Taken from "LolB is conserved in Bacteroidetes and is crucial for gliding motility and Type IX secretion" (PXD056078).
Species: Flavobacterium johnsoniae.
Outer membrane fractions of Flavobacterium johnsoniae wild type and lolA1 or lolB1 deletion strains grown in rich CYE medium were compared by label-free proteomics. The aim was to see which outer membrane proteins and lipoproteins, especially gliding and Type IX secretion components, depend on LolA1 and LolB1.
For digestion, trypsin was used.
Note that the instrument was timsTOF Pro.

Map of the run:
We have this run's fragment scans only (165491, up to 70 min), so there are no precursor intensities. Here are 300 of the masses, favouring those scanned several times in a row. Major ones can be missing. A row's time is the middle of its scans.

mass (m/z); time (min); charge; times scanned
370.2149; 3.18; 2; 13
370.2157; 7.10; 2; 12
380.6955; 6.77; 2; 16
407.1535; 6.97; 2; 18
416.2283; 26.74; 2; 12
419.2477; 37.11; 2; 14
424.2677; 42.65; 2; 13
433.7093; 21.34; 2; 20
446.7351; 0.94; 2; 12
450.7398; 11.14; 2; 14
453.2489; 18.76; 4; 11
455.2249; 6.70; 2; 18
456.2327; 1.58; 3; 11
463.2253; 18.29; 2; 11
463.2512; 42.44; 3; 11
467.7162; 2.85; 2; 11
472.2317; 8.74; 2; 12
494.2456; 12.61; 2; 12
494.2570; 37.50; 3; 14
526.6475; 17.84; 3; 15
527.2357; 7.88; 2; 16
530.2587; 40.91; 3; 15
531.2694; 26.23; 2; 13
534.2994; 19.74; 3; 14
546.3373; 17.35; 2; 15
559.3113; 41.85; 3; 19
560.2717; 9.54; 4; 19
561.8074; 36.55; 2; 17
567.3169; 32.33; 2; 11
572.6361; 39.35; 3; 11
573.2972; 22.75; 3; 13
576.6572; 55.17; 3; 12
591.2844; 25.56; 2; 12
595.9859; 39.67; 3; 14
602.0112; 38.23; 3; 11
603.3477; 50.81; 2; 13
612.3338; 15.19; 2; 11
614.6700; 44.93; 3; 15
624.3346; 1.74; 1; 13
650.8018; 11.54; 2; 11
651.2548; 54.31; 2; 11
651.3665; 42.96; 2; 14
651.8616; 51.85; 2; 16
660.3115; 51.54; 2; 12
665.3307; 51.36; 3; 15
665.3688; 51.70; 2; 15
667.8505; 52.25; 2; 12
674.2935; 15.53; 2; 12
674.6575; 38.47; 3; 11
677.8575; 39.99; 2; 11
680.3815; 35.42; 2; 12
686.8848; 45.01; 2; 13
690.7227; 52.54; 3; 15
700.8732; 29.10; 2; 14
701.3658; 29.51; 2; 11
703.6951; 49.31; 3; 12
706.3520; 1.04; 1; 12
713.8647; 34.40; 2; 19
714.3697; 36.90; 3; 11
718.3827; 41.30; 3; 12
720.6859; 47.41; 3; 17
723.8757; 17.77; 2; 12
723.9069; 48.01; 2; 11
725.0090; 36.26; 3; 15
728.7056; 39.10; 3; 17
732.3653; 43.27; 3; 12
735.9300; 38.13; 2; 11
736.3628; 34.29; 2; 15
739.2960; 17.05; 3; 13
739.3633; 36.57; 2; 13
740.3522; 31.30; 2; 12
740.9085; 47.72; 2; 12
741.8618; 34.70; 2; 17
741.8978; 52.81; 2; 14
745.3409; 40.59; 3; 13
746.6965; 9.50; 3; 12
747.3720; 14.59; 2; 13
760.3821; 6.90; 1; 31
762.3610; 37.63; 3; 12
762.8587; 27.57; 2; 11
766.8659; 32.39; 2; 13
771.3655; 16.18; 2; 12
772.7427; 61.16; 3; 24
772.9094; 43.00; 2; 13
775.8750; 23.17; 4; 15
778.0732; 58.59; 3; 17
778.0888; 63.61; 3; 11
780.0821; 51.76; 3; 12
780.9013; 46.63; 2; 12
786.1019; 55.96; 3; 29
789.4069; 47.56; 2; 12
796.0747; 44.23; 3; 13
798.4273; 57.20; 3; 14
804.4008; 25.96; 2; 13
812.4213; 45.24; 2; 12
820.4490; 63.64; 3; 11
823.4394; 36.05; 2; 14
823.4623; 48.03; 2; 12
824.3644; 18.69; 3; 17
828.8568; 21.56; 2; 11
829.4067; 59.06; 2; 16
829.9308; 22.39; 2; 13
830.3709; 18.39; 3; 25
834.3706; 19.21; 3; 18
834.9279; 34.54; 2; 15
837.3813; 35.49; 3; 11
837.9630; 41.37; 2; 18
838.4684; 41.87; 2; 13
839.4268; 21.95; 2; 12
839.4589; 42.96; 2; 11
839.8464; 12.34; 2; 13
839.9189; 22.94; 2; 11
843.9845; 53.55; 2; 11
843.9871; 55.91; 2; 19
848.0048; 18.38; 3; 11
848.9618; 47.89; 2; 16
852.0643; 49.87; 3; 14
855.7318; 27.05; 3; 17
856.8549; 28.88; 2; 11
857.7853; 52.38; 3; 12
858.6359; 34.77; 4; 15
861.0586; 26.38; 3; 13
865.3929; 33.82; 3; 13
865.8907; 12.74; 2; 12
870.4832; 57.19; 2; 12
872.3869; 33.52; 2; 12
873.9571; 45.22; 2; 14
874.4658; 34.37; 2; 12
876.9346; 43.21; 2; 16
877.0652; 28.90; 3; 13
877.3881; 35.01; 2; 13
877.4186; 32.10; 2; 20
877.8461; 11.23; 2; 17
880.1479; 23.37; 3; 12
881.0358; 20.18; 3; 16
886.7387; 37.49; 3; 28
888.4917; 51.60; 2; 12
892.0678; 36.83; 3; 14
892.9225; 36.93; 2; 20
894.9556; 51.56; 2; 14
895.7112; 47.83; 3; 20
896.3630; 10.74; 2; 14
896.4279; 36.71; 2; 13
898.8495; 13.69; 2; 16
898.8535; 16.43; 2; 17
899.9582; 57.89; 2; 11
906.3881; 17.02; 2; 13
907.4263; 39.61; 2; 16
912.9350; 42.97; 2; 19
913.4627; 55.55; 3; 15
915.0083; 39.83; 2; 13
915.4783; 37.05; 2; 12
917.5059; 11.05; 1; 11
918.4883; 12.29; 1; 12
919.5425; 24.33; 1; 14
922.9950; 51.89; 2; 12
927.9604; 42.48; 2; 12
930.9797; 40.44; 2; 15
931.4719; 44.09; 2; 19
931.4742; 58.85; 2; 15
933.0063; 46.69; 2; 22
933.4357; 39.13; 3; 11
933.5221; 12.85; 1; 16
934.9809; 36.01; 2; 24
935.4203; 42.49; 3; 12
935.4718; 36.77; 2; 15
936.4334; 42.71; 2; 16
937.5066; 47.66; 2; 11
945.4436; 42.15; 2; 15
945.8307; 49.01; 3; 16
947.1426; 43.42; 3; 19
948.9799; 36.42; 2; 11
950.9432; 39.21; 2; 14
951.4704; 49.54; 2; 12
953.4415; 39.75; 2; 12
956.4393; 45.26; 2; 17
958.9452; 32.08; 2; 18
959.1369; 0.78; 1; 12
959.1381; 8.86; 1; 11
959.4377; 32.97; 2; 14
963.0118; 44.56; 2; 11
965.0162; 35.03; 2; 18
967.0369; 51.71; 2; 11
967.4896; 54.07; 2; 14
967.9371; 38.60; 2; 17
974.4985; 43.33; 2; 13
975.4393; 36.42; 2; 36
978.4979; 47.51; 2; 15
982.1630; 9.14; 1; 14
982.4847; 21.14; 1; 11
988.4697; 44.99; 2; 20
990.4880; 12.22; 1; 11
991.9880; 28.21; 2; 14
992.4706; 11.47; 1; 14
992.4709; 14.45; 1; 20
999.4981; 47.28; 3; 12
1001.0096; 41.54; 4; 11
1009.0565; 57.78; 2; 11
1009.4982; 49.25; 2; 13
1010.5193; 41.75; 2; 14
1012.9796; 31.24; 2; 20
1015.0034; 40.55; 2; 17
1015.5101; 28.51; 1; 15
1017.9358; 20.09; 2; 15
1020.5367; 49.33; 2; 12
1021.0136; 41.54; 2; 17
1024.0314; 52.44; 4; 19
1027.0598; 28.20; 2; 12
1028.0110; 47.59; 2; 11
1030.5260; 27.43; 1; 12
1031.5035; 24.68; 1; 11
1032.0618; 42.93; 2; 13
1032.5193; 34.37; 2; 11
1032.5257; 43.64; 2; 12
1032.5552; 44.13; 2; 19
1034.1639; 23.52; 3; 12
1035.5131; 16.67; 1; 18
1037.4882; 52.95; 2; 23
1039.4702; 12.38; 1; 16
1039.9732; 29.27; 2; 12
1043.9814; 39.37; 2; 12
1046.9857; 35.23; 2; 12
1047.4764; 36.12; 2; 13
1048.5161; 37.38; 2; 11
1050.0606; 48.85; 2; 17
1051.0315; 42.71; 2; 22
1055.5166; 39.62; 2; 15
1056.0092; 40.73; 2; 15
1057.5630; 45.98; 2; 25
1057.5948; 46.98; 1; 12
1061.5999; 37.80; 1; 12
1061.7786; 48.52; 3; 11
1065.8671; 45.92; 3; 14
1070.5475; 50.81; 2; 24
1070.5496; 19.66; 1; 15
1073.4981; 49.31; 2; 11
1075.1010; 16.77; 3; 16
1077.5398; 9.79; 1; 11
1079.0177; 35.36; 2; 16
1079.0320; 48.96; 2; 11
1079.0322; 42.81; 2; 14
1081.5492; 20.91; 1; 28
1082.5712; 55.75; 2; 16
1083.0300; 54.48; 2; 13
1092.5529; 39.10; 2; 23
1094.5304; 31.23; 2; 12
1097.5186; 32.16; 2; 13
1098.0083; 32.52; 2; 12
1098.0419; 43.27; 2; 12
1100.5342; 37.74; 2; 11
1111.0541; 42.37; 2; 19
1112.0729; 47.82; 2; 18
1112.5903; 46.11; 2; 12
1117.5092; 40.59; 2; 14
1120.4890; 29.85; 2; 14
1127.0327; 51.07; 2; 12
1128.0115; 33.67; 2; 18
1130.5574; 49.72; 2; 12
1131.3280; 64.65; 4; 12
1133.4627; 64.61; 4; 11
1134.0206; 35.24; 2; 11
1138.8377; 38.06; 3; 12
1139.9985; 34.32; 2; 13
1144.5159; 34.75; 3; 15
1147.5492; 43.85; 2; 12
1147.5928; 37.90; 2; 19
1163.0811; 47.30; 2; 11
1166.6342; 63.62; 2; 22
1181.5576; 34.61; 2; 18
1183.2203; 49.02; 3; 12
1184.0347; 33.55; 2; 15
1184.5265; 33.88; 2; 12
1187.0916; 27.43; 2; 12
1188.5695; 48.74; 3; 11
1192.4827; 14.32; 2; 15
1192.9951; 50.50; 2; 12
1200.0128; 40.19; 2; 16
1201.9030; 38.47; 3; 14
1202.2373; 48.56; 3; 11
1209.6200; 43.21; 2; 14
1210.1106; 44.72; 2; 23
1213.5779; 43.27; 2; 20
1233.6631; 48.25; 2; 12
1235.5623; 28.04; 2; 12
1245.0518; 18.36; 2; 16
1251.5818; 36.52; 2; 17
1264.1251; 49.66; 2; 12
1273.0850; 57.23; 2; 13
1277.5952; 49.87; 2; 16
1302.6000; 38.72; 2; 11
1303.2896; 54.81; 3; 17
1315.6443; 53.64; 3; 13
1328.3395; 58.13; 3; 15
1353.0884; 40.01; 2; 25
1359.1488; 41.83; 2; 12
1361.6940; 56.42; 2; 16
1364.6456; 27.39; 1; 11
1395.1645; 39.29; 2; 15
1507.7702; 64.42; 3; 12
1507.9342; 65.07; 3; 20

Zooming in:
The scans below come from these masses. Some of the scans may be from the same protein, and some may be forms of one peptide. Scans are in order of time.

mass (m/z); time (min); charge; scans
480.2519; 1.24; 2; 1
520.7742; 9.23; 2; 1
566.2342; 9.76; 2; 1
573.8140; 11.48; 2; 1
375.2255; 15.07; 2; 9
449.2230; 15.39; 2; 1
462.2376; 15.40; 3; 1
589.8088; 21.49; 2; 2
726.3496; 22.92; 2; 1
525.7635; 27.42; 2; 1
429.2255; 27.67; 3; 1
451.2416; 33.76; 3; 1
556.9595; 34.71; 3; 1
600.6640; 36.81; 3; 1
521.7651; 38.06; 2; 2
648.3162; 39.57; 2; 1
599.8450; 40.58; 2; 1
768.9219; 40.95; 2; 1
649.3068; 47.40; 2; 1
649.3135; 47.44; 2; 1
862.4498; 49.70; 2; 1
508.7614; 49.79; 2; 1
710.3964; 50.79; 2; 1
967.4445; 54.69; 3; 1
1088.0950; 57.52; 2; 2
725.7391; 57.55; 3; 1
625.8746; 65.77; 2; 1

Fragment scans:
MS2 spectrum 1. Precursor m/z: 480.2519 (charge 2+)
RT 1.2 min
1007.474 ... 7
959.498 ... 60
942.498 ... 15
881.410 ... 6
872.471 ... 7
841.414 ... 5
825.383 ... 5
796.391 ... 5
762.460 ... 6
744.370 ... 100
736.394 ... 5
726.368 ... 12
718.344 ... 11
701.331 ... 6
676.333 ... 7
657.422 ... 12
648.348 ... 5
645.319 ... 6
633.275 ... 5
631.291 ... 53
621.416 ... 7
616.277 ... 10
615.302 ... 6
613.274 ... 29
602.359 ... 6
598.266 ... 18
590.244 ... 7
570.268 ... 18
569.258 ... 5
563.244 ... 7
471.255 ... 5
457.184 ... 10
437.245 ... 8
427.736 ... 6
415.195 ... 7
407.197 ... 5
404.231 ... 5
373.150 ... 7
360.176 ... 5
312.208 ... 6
Peptide call: SKLESMHK (99%)
Protein: Na+/H+ antiporter (Fjoh_4062, A5FCK8)
Assigned peaks:
y5 631.29
y6 744.37
y7 872.47
b6 676.33
b7++ 407.20
y5-H2O 613.27
y6-H2O 726.37
y7-H2O++ 427.74
precursor-H2O++ 471.26
precursor 959.50

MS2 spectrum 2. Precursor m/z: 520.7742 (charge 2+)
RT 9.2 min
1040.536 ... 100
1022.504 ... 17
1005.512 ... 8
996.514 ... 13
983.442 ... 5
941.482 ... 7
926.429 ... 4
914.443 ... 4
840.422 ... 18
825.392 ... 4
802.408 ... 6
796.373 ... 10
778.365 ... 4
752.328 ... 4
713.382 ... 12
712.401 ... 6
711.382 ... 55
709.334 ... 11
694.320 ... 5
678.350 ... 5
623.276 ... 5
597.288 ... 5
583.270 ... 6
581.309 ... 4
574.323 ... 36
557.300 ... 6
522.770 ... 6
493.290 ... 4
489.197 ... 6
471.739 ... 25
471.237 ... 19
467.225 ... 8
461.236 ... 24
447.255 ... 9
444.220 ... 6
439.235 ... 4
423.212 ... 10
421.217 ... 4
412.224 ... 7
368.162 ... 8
Peptide call: VTEHIENAK (99%)
Protein: Methylenetetrahydrofolate reductase (SAMN05444388_101423, A0A1M6QZE5)
Assigned peaks:
y4 461.24
y5 574.32
y6 711.38
y7 840.42
y8 941.48
y8++ 471.24
b4 467.23
y5-NH3 557.30
precursor 1040.54

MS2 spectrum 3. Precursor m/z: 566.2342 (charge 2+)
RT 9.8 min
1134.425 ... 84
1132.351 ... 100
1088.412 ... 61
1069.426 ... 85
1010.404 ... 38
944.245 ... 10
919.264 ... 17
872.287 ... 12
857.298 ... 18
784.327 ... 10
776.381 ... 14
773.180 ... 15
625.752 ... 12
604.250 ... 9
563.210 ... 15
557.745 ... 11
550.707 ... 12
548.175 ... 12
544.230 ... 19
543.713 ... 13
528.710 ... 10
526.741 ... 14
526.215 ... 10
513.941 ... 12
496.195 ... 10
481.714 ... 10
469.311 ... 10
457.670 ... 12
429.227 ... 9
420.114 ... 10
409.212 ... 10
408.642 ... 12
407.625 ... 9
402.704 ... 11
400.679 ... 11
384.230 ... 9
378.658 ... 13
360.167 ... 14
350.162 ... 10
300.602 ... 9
Peptide call: no peptide assigned

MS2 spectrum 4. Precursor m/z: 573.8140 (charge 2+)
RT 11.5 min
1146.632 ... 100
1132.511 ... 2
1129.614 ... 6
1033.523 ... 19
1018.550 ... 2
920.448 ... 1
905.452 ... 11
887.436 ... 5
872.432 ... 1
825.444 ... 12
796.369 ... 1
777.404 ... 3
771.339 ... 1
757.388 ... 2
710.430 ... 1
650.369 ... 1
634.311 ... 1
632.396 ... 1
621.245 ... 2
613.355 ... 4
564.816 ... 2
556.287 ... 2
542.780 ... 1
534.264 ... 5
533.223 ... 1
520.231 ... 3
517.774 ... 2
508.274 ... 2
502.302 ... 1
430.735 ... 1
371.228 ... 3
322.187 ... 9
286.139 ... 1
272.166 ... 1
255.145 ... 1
Peptide call: IKENKPDFR (99%)
Protein: HEAT repeat domain-containing protein (Fjoh_2446, A5FH44)
Assigned peaks:
y2 322.19
y4 534.26
y7 905.45
y8 1033.52
b3 371.23
b5 613.36
b6 710.43
b7 825.44
y7-H2O 887.44
y8-H2O++ 508.27
precursor-H2O++ 564.82

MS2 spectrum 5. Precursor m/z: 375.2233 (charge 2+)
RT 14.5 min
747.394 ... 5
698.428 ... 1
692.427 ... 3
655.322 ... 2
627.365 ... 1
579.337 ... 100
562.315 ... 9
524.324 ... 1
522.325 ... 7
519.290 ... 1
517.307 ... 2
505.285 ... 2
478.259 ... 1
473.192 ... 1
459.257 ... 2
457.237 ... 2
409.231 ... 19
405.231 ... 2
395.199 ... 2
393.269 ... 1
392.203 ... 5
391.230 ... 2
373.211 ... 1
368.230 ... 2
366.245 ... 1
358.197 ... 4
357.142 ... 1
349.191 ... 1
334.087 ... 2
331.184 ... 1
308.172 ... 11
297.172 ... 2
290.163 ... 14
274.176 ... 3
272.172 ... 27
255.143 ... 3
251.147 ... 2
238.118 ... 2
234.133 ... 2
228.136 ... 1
Peptide call: GLGLHPR (99%)
Protein: Na+/H+ antiporter (Fjoh_4062, A5FCK8)
Assigned peaks:
y2 272.17
y3 409.23
y4 522.33
y5 579.34
y6 692.43
b3 228.14
y2-NH3 255.14
y3-NH3 392.20
y4-NH3 505.29
y5-NH3 562.32
internal-GLH 308.17

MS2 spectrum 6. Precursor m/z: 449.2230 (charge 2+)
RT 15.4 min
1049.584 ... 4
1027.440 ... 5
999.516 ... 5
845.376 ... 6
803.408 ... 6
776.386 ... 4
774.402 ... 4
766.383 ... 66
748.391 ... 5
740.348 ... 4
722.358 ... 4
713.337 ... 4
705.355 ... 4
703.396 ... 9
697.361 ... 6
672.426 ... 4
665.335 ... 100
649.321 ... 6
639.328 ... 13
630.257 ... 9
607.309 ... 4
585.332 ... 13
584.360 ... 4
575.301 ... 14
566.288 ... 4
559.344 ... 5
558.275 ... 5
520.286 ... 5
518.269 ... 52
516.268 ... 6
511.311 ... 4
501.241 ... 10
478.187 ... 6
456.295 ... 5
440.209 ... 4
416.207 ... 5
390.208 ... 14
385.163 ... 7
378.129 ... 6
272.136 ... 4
Peptide call: MTFQNTR (90%)
Protein: Kynureninase (kynU, A5FMM4)
Assigned peaks:
y3 390.21
y4 518.27
y5 665.34
y6 766.38
y4-NH3 501.24
precursor-H2O++ 440.21

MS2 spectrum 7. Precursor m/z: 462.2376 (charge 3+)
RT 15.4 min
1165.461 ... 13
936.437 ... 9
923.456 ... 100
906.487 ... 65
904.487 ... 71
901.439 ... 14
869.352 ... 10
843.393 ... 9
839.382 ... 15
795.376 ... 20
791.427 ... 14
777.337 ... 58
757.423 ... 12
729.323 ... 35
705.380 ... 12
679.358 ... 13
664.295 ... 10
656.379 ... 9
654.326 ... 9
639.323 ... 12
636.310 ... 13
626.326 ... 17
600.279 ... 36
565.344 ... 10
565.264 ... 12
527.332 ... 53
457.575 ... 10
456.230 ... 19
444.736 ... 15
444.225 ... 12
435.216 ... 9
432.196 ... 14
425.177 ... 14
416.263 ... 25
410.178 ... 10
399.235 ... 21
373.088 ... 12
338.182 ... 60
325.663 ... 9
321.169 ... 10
Peptide call: IREKEEFDYR (99%)
Protein: Na+/H+ antiporter (Fjoh_4062, A5FCK8)
Assigned peaks:
y2 338.18
y4 600.28
y5 729.32
y9++ 636.31
b3 399.24
b4 527.33
b5 656.38
precursor-H2O+++ 456.23

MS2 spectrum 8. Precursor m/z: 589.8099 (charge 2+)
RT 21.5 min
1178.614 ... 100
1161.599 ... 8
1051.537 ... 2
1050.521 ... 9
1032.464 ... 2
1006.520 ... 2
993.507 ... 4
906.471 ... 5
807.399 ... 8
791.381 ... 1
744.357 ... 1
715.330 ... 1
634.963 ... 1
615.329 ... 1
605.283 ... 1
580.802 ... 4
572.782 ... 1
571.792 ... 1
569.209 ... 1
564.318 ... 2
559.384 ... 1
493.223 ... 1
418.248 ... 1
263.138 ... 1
Peptide call: KGSVNEEIFR (99%)
Protein: Na+/H+ antiporter (Fjoh_4062, A5FCK8)
Assigned peaks:
y4 564.32
y6 807.40
y7 906.47
y8 993.51
y9 1050.52
b7 744.36
y3-NH3 418.25
precursor-H2O++ 580.80

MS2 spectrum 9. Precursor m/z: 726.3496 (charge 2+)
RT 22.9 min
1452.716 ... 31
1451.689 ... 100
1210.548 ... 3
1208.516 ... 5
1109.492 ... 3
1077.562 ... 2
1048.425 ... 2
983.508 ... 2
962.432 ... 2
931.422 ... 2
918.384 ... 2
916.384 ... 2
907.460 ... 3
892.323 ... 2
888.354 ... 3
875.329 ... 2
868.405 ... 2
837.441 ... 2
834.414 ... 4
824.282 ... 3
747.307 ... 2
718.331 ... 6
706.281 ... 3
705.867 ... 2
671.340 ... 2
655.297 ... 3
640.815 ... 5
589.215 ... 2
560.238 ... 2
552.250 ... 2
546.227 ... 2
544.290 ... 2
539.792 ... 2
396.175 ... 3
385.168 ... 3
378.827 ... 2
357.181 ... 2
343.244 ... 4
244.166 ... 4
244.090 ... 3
Peptide call: GDAMKDEQSFVPK (90%)
Protein: Methylenetetrahydrofolate reductase (SAMN05444388_101423, A0A1M6QZE5)
Assigned peaks:
y2 244.17
y9 1077.56
b3 244.09
b7 747.31
b11 1208.52
b10-H2O++ 546.23
precursor 1451.69

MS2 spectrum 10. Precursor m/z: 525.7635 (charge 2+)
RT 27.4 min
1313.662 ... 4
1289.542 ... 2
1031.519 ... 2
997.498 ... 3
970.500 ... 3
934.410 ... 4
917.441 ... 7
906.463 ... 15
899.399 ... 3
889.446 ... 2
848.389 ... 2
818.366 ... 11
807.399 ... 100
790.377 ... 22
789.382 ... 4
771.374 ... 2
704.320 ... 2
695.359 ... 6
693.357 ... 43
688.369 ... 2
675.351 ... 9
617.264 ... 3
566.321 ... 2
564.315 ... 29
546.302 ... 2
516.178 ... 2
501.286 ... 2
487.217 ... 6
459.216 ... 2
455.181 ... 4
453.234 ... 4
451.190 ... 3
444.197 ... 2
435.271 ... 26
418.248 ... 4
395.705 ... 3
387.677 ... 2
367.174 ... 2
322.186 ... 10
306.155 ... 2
Against scan 8, the neutral mass is about 128.09 Da lighter. Recurring here: scan 8's y4, y6 and y7.
Peptide call: GSVNEEIFR (99%)
Protein: Na+/H+ antiporter (Fjoh_4062, A5FCK8)
Assigned peaks:
y2 322.19
y3 435.27
y4 564.32
y5 693.36
y6 807.40
y7 906.46
b5 487.22
y3-NH3 418.25
y4-H2O 546.30
y5-H2O 675.35
y6-H2O 789.38
y6-NH3 790.38
y7-NH3 889.45
a5 459.22

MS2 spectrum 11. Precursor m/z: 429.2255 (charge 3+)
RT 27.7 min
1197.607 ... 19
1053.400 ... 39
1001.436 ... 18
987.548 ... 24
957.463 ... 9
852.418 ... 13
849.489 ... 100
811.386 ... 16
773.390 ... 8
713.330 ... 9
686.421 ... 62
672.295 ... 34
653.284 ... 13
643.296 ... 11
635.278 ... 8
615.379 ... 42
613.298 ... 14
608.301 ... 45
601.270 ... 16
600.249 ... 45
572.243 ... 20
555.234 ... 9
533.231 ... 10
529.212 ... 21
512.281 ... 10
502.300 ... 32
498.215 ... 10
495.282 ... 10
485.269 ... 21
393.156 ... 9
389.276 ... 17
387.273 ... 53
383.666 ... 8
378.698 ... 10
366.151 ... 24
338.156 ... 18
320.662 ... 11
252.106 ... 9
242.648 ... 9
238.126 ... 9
Peptide call: AGGNHYAIDLVR (90%)
Protein: Methylenetetrahydrofolate reductase (SAMN05444388_101423, A0A1M6QZE5)
Assigned peaks:
y3 387.27
y4 502.30
y5 615.38
y6 686.42
y7 849.49
b6 600.25
y4-NH3 485.27
y4-H2O++ 242.65
y11-NH3 1197.61
b7-H2O 653.28
internal-GGNH 366.15

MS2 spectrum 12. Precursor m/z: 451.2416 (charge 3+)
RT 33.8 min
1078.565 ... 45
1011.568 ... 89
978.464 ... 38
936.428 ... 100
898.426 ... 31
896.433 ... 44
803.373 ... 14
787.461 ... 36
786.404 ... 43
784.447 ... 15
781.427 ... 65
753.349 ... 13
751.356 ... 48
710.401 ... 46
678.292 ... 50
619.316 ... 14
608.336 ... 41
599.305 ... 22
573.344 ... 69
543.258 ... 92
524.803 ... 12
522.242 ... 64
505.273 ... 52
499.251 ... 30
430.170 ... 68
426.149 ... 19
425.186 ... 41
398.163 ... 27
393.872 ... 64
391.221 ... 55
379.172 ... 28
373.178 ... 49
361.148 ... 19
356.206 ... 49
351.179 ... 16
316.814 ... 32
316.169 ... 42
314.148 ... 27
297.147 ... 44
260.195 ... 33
Peptide call: VGWDLAHAAGNIK (99%)
Protein: Kynureninase (kynU, A5FMM4)
Assigned peaks:
y2 260.20
y6 573.34
y7 710.40
y8 781.43
y8++ 391.22
y10++ 505.27
b10 978.46
internal-AHAA 351.18

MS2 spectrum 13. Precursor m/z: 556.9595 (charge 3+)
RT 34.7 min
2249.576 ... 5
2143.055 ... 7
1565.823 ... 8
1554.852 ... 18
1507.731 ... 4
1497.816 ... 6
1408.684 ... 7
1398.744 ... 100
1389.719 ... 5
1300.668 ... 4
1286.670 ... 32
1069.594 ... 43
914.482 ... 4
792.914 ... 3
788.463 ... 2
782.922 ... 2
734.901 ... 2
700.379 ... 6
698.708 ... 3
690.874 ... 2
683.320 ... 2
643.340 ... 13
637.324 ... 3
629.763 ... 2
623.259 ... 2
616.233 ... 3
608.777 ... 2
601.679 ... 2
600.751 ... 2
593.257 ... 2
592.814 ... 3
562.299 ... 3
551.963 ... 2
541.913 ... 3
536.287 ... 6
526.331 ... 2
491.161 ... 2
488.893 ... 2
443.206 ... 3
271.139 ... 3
Peptide call: NGVITDWREPNVIR (90%)
Protein: Kynureninase (kynU, A5FMM4)
Assigned peaks:
y8 1069.59
y9++ 592.81
y10++ 643.34
y11 1398.74
y12 1497.82
y13 1554.85
b3 271.14
y11-H2O++ 690.87

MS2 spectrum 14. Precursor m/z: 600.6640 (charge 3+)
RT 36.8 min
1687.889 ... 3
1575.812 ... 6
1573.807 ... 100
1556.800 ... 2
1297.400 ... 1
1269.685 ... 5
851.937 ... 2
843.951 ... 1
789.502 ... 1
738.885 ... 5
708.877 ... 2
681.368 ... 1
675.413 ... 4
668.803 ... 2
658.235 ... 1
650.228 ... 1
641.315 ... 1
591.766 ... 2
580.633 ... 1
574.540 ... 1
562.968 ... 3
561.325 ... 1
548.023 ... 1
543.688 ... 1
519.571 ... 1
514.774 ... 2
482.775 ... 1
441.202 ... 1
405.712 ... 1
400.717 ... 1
Peptide call: ILPDSNEDKILNSITK (80%); alternatively ILPDSNEDKIINSITK (5%)
Protein: Predicted PurR-regulated permease PerM (SAMN05444388_10268, A0A1M5IEV6)
Assigned peaks (first sequence):
y6 675.41
y12++ 681.37
y13++ 738.89
y14 1573.81
y15++ 843.95
y15+++ 562.97
y14-NH3 1556.80
internal-PDSNED 658.24

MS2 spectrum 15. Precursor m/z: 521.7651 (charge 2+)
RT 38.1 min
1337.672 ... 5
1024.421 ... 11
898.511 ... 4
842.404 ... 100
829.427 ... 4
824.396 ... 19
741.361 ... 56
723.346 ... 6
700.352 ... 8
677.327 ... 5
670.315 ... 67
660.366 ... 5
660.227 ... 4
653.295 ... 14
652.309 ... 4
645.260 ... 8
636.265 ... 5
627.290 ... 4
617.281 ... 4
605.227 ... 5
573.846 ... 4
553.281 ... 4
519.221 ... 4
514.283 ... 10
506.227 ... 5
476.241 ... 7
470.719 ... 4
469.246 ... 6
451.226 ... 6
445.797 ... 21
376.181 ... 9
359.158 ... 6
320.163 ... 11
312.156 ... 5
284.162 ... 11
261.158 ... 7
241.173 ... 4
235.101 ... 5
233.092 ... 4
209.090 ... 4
Peptide call: SLTAFFDNK (99%)
Protein: HEAT repeat domain-containing protein (Fjoh_2446, A5FH44)
Assigned peaks:
y2 261.16
y3 376.18
y5 670.32
y6 741.36
y7 842.40
y3-NH3 359.16
y4-NH3 506.23
y5-H2O 652.31
y5-NH3 653.30
y6-H2O 723.35
y7-H2O 824.40
y8-H2O++ 469.25
b3-H2O 284.16
internal-TAF 320.16

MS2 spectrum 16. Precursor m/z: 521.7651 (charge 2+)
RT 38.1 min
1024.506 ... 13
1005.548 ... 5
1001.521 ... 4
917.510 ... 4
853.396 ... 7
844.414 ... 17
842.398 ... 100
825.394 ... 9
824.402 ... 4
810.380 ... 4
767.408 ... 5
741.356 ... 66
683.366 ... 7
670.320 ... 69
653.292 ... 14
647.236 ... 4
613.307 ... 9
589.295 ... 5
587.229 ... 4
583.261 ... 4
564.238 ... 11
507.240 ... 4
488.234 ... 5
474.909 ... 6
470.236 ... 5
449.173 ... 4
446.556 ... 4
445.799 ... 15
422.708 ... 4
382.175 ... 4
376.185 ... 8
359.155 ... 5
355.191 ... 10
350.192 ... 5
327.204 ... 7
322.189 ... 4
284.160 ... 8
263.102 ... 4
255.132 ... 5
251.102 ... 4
The same precursor as scan 15 and at about the same time. The peaks in common include that scan's y3, y5, y6 and y7.
Peptide call: SLTAFFDNK (99%)
Protein: HEAT repeat domain-containing protein (Fjoh_2446, A5FH44)
Assigned peaks:
y3 376.19
y5 670.32
y6 741.36
y7 842.40
y3-NH3 359.16
y5-NH3 653.29
y7-H2O 824.40
y7-NH3 825.39
b3-H2O 284.16
b4-H2O 355.19
internal-FD 263.10

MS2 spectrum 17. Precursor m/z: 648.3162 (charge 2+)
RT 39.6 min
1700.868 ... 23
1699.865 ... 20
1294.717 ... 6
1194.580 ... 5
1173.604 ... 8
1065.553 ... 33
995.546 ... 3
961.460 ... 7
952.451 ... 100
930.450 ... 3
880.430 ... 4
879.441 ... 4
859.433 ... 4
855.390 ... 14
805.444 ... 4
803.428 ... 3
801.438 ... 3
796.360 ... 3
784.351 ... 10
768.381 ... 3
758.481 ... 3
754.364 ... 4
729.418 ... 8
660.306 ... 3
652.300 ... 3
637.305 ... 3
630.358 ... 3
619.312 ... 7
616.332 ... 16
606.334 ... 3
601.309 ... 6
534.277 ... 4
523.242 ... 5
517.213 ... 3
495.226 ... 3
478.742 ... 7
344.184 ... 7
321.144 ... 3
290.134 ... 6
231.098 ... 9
Peptide call: TELPANFFGN[+0.9840]GK (90%)
Protein: Na+/H+ antiporter (Fjoh_4062, A5FCK8)
Assigned peaks:
y5 523.24
y7 784.35
y8 855.39
y9 952.45
y10 1065.55
y11 1194.58
b2 231.10
b3 344.18

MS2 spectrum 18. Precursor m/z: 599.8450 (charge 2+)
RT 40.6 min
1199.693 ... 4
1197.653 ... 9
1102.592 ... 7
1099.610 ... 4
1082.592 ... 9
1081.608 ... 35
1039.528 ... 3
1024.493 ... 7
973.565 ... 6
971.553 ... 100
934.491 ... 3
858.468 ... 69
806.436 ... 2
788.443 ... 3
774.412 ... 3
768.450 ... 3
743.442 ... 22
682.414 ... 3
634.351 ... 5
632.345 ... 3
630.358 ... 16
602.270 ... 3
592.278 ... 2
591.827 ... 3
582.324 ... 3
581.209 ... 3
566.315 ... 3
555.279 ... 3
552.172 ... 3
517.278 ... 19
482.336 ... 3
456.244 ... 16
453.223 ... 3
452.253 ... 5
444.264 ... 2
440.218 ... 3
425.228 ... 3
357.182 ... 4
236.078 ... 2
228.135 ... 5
Peptide call: VQIDLLNVER (99%)
Protein: Na+/H+ antiporter (Fjoh_4062, A5FCK8)
Assigned peaks:
y4 517.28
y5 630.36
y6 743.44
y7 858.47
y8 971.55
y9 1099.61
b2 228.14
b4 456.24
b6 682.41
y9-H2O 1081.61
y9-NH3 1082.59

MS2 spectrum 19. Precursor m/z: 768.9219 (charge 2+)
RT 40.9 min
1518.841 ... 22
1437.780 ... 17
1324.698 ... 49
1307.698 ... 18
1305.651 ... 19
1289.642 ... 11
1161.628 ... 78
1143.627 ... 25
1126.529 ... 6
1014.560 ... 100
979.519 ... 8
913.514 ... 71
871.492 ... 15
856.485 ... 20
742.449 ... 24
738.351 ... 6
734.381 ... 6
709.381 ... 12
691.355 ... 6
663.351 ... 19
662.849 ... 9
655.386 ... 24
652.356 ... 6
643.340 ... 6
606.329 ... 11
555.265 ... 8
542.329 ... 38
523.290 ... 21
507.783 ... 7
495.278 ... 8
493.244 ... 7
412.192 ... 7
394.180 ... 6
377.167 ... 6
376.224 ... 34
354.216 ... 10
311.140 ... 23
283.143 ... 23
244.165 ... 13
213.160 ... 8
Peptide call: VIYFTGNSLGLQPK (99%)
Protein: Kynureninase (kynU, A5FMM4)
Assigned peaks:
y2 244.17
y5 542.33
y7 742.45
y8 856.49
y9 913.51
y10 1014.56
y10++ 507.78
y11 1161.63
y12 1324.70
y12++ 662.85
y13 1437.78
b2 213.16
b3 376.22
b4 523.29
y3-H2O 354.22
y11-H2O 1143.63
b5-H2O 606.33
b6-H2O 663.35
internal-YF-CO 283.14
internal-YF 311.14

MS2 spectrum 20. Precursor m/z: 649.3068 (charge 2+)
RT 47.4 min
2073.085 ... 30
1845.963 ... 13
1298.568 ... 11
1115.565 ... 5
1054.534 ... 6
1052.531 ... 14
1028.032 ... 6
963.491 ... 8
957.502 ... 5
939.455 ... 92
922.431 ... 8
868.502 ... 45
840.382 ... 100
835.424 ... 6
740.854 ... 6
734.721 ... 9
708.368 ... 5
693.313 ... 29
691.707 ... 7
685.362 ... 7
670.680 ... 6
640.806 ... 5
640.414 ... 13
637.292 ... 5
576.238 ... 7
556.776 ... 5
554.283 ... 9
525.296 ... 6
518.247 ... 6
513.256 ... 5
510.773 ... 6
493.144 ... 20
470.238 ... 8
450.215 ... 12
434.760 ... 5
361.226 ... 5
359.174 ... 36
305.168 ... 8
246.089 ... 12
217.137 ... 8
Peptide call: NMIVFGWSGMR (90%)
Protein: Na+/H+ antiporter (Fjoh_4062, A5FCK8)
Assigned peaks:
y4 450.22
y6 693.31
y7 840.38
y8 939.46
y8++ 470.24
y9 1052.53
b2 246.09
b3 359.17
y8-NH3 922.43
precursor-NH3++ 640.81

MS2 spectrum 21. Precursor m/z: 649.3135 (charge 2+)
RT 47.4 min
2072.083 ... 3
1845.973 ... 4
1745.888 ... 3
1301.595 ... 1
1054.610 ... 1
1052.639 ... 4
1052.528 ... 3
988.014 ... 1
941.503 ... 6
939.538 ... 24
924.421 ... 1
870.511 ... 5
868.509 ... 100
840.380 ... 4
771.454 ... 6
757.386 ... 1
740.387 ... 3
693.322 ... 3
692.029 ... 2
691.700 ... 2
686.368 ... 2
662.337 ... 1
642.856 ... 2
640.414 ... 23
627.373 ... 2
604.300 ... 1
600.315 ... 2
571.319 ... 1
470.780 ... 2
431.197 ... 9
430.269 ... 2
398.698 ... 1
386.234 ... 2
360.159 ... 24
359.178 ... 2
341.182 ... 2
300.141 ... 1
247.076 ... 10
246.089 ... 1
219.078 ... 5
Same precursor as scan 20 and at about the same time. Shared peaks include that scan's b2, b3, y6, y7 and y9.
Peptide call: NMIVFGWSGMR (90%)
Protein: Na+/H+ antiporter (Fjoh_4062, A5FCK8)
Assigned peaks:
y6 693.32
y7 840.38
y9 1052.53
b2 246.09
b3 359.18
b6 662.34
Likely interfering peptide: DMLAPMPIVGVR, charge 2, m/z 649.85; its peaks: b2 247.08, b3 360.16, b4 431.20, y6 640.41, y7 771.45, y8 868.51

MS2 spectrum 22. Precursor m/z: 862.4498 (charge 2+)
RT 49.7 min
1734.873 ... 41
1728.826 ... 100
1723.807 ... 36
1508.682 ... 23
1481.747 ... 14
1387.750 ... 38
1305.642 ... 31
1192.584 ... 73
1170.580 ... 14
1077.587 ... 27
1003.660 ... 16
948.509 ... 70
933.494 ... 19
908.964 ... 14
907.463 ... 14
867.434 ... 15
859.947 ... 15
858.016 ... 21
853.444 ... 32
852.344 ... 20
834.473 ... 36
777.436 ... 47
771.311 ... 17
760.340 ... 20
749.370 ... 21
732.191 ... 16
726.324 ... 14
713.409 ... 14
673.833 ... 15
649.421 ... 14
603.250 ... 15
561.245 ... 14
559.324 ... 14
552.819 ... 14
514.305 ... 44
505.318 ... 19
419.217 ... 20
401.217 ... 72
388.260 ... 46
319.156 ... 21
Peptide call: GIFTIDENGEFIQLK (90%)
Protein: HEAT repeat domain-containing protein (Fjoh_2446, A5FH44)
Assigned peaks:
y3 388.26
y6 777.44
y7 834.47
y8 948.51
y10 1192.58
b4-H2O 401.22
b5-H2O 514.31
precursor-H2O++ 853.44

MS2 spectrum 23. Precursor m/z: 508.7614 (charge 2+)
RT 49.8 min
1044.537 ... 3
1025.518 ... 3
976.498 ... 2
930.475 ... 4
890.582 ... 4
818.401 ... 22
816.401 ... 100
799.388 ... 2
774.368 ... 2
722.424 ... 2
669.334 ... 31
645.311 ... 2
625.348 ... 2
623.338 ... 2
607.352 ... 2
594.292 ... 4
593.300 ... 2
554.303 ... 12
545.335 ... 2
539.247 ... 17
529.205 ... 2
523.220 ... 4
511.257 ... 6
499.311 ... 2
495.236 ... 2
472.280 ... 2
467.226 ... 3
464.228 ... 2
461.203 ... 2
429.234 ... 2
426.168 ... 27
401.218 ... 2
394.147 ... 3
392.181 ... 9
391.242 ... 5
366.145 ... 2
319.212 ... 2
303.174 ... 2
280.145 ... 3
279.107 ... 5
Peptide call: SLFDYLMK (99%)
Protein: Kynureninase (kynU, A5FMM4)
Assigned peaks:
y3 391.24
y4 554.30
y5 669.33
y6 816.40
internal-DYL 392.18
internal-FDY 426.17
internal-DYLM 523.22
internal-LFDY 539.25

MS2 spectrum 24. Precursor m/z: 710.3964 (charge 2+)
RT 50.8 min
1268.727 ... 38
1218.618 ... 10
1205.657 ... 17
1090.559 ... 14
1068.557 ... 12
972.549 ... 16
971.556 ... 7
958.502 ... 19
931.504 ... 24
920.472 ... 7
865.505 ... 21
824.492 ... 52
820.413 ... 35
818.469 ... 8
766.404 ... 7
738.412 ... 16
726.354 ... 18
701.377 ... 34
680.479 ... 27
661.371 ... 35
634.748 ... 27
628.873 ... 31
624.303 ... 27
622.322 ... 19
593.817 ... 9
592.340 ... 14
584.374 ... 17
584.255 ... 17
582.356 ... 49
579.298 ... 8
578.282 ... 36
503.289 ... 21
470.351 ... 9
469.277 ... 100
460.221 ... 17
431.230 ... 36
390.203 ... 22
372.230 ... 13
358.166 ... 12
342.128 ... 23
Peptide call: TLFSFEIIPPQK (99%)
Protein: Methylenetetrahydrofolate reductase (SAMN05444388_101423, A0A1M6QZE5)
Assigned peaks:
y3 372.23
y4 469.28
y5 582.36
y7 824.49
y8 971.56
y10 1205.66
b4-H2O 431.23
b7-H2O 820.41
internal-FEI 390.20
internal-FEII 503.29

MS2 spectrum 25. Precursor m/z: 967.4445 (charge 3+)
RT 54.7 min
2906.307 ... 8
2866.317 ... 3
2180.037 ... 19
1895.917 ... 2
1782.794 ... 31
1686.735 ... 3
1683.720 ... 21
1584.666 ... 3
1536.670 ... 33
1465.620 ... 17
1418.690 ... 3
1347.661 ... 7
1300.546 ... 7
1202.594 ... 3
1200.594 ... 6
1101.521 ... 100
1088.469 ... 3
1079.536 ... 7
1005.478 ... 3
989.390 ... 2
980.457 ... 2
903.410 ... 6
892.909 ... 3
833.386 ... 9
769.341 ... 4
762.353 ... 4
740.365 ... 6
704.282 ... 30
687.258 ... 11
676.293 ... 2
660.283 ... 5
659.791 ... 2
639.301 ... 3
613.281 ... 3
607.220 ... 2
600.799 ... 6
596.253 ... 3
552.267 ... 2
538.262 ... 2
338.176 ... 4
Peptide call: none found

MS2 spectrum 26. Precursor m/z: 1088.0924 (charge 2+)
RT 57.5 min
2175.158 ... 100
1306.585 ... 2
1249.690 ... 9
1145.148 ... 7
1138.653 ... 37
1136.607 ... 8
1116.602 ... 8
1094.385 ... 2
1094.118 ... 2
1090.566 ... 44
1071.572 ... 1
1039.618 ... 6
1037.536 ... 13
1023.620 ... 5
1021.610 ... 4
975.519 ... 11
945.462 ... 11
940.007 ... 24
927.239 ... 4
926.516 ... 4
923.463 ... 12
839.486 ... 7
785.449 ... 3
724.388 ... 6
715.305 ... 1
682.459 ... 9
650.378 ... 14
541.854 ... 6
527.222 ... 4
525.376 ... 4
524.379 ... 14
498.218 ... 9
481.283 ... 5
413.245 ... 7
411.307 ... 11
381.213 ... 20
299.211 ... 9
Peptide call: LIAILEGESLVNDASGLVAYK (90%)
Protein: Na+/H+ antiporter (Fjoh_4062, A5FCK8)
Assigned peaks:
y3 381.21
y6 650.38
y10 1037.54
y11 1136.61
y12 1249.69
b5 524.38
b8 839.49
b9 926.52
b10 1039.62
b11 1138.65
y14-H2O++ 724.39
b10-H2O 1021.61

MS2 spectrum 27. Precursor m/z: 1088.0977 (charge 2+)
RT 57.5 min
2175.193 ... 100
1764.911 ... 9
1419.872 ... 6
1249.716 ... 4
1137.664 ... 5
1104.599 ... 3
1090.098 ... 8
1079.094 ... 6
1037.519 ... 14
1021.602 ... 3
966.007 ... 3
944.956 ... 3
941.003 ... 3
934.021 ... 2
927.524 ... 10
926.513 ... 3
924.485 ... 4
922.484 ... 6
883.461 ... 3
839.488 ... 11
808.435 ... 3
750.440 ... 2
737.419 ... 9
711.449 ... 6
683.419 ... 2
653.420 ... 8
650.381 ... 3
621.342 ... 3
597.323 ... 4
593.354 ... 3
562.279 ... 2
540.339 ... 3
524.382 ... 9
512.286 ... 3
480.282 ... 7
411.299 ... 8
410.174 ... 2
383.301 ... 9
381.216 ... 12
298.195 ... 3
Same precursor as scan 26 and at about the same time. The peaks in common include scan 26's b5, b8, b9, y3, y6 and y10.
Peptide call: LIAILEGESLVNDASGLVAYK (99%)
Protein: Na+/H+ antiporter (Fjoh_4062, A5FCK8)
Assigned peaks:
y3 381.22
y4 480.28
y5 593.35
y6 650.38
y7 737.42
y10 1037.52
y17 1764.91
b4 411.30
b5 524.38
b6 653.42
b8 839.49
b9 926.51
y19-H2O++ 966.01
b10-H2O 1021.60
a4 383.30
precursor-H2O++ 1079.09
precursor 2175.19

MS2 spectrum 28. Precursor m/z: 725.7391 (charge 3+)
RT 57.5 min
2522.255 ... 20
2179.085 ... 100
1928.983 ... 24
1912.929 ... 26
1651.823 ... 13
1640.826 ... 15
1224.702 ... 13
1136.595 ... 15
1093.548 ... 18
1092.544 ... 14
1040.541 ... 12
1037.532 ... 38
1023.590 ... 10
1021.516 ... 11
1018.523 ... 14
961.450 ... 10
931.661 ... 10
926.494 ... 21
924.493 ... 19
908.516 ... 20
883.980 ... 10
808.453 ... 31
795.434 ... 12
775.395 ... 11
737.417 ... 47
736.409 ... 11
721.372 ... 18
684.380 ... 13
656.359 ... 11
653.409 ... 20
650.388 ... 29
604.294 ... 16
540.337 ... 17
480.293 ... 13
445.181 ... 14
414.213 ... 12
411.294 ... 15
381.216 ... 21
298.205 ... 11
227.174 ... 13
Same neutral mass as scan 27, in a different charge state and at about the same time. Recurring here: that scan's b4, y3, y6, y7 and y10.
Peptide call: LIAILEGESLVNDASGLVAYK (90%)
Protein: Na+/H+ antiporter (Fjoh_4062, A5FCK8)
Assigned peaks:
y3 381.22
y6 650.39
y7 737.42
y8 808.45
y10 1037.53
y11 1136.60
y16 1651.82
b2 227.17
b4 411.29
b9-H2O 908.52

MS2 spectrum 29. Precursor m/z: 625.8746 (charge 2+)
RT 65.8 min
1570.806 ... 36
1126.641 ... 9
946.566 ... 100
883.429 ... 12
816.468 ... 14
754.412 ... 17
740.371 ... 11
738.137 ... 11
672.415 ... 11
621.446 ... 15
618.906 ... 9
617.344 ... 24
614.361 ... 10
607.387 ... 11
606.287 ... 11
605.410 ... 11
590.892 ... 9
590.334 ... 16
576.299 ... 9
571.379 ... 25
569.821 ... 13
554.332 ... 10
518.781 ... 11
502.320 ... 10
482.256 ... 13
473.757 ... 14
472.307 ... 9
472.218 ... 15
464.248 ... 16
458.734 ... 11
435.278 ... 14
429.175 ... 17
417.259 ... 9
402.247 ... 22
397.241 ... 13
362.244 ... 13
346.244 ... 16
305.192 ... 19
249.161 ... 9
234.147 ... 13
Peptide call: HLQVLPQIFR (60%); alternatively another sequence or form (40%)
Protein: Methylenetetrahydrofolate reductase (SAMN05444388_101423, A0A1M6QZE5), if the peptide is right
Assigned peaks:
y3 435.28
b7 816.47
y3-H2O 417.26

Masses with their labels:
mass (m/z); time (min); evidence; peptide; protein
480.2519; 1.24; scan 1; SKLESMHK; Na+/H+ antiporter (A5FCK8)
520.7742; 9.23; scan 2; VTEHIENAK; Methylenetetrahydrofolate reductase (A0A1M6QZE5)
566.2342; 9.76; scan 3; no label; -
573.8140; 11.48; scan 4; IKENKPDFR; HEAT repeat domain-containing protein (A5FH44)
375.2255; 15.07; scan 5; GLGLHPR; Na+/H+ antiporter (A5FCK8)
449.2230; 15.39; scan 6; MTFQNTR; kynU
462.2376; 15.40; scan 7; IREKEEFDYR; Na+/H+ antiporter (A5FCK8)
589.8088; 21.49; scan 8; KGSVNEEIFR; Na+/H+ antiporter (A5FCK8)
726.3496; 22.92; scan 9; GDAMKDEQSFVPK; Methylenetetrahydrofolate reductase (A0A1M6QZE5)
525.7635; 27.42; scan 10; GSVNEEIFR; Na+/H+ antiporter (A5FCK8)
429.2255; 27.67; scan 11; AGGNHYAIDLVR; Methylenetetrahydrofolate reductase (A0A1M6QZE5)
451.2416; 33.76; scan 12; VGWDLAHAAGNIK; kynU
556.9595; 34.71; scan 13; NGVITDWREPNVIR; kynU
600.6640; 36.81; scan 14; ILPDSNEDKILNSITK (I or L uncertain); Predicted PurR-regulated permease PerM (A0A1M5IEV6)
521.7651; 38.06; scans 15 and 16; SLTAFFDNK; HEAT repeat domain-containing protein (A5FH44)
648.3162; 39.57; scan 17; TELPANFFGN[+0.9840]GK; Na+/H+ antiporter (A5FCK8)
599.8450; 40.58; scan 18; VQIDLLNVER; Na+/H+ antiporter (A5FCK8)
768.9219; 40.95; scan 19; VIYFTGNSLGLQPK; kynU
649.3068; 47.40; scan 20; NMIVFGWSGMR; Na+/H+ antiporter (A5FCK8)
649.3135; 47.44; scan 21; NMIVFGWSGMR; Na+/H+ antiporter (A5FCK8)
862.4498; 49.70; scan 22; GIFTIDENGEFIQLK; HEAT repeat domain-containing protein (A5FH44)
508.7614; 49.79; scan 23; SLFDYLMK; kynU
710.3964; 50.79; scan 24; TLFSFEIIPPQK; Methylenetetrahydrofolate reductase (A0A1M6QZE5)
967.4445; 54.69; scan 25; no label; -
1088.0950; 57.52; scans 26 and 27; LIAILEGESLVNDASGLVAYK; Na+/H+ antiporter (A5FCK8)
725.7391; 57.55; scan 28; LIAILEGESLVNDASGLVAYK; Na+/H+ antiporter (A5FCK8)
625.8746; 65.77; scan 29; HLQVLPQIFR (uncertain); Methylenetetrahydrofolate reductase (A0A1M6QZE5), if the peptide is right

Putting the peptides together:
- Scans 1, 5, 7, 8, 10, 17, 18, 20, 21, 26, 27 and 28: 9 peptides of Na+/H+ antiporter (Fjoh_4062, A5FCK8). These scans cover residues 135-162, 334-354, 462-473 and 486-513 of its 533 residues.
- Scans 2, 9, 11 and 24: 4 peptides of Methylenetetrahydrofolate reductase (SAMN05444388_101423, A0A1M6QZE5). These scans cover residues 3-11, 14-25 and 126-150 of its 318 residues. Scan 29 may belong here too.
- Scans 4, 15, 16 and 22: 3 peptides of HEAT repeat domain-containing protein (Fjoh_2446, A5FH44). These scans cover residues 15-23, 169-183 and 191-199 of its 199 residues.
- Scans 6, 12, 13, 19 and 23: 5 peptides of Kynureninase (kynU, A5FMM4). These scans cover residues 1-7, 36-49, 215-227 and 377-398 of its 425 residues.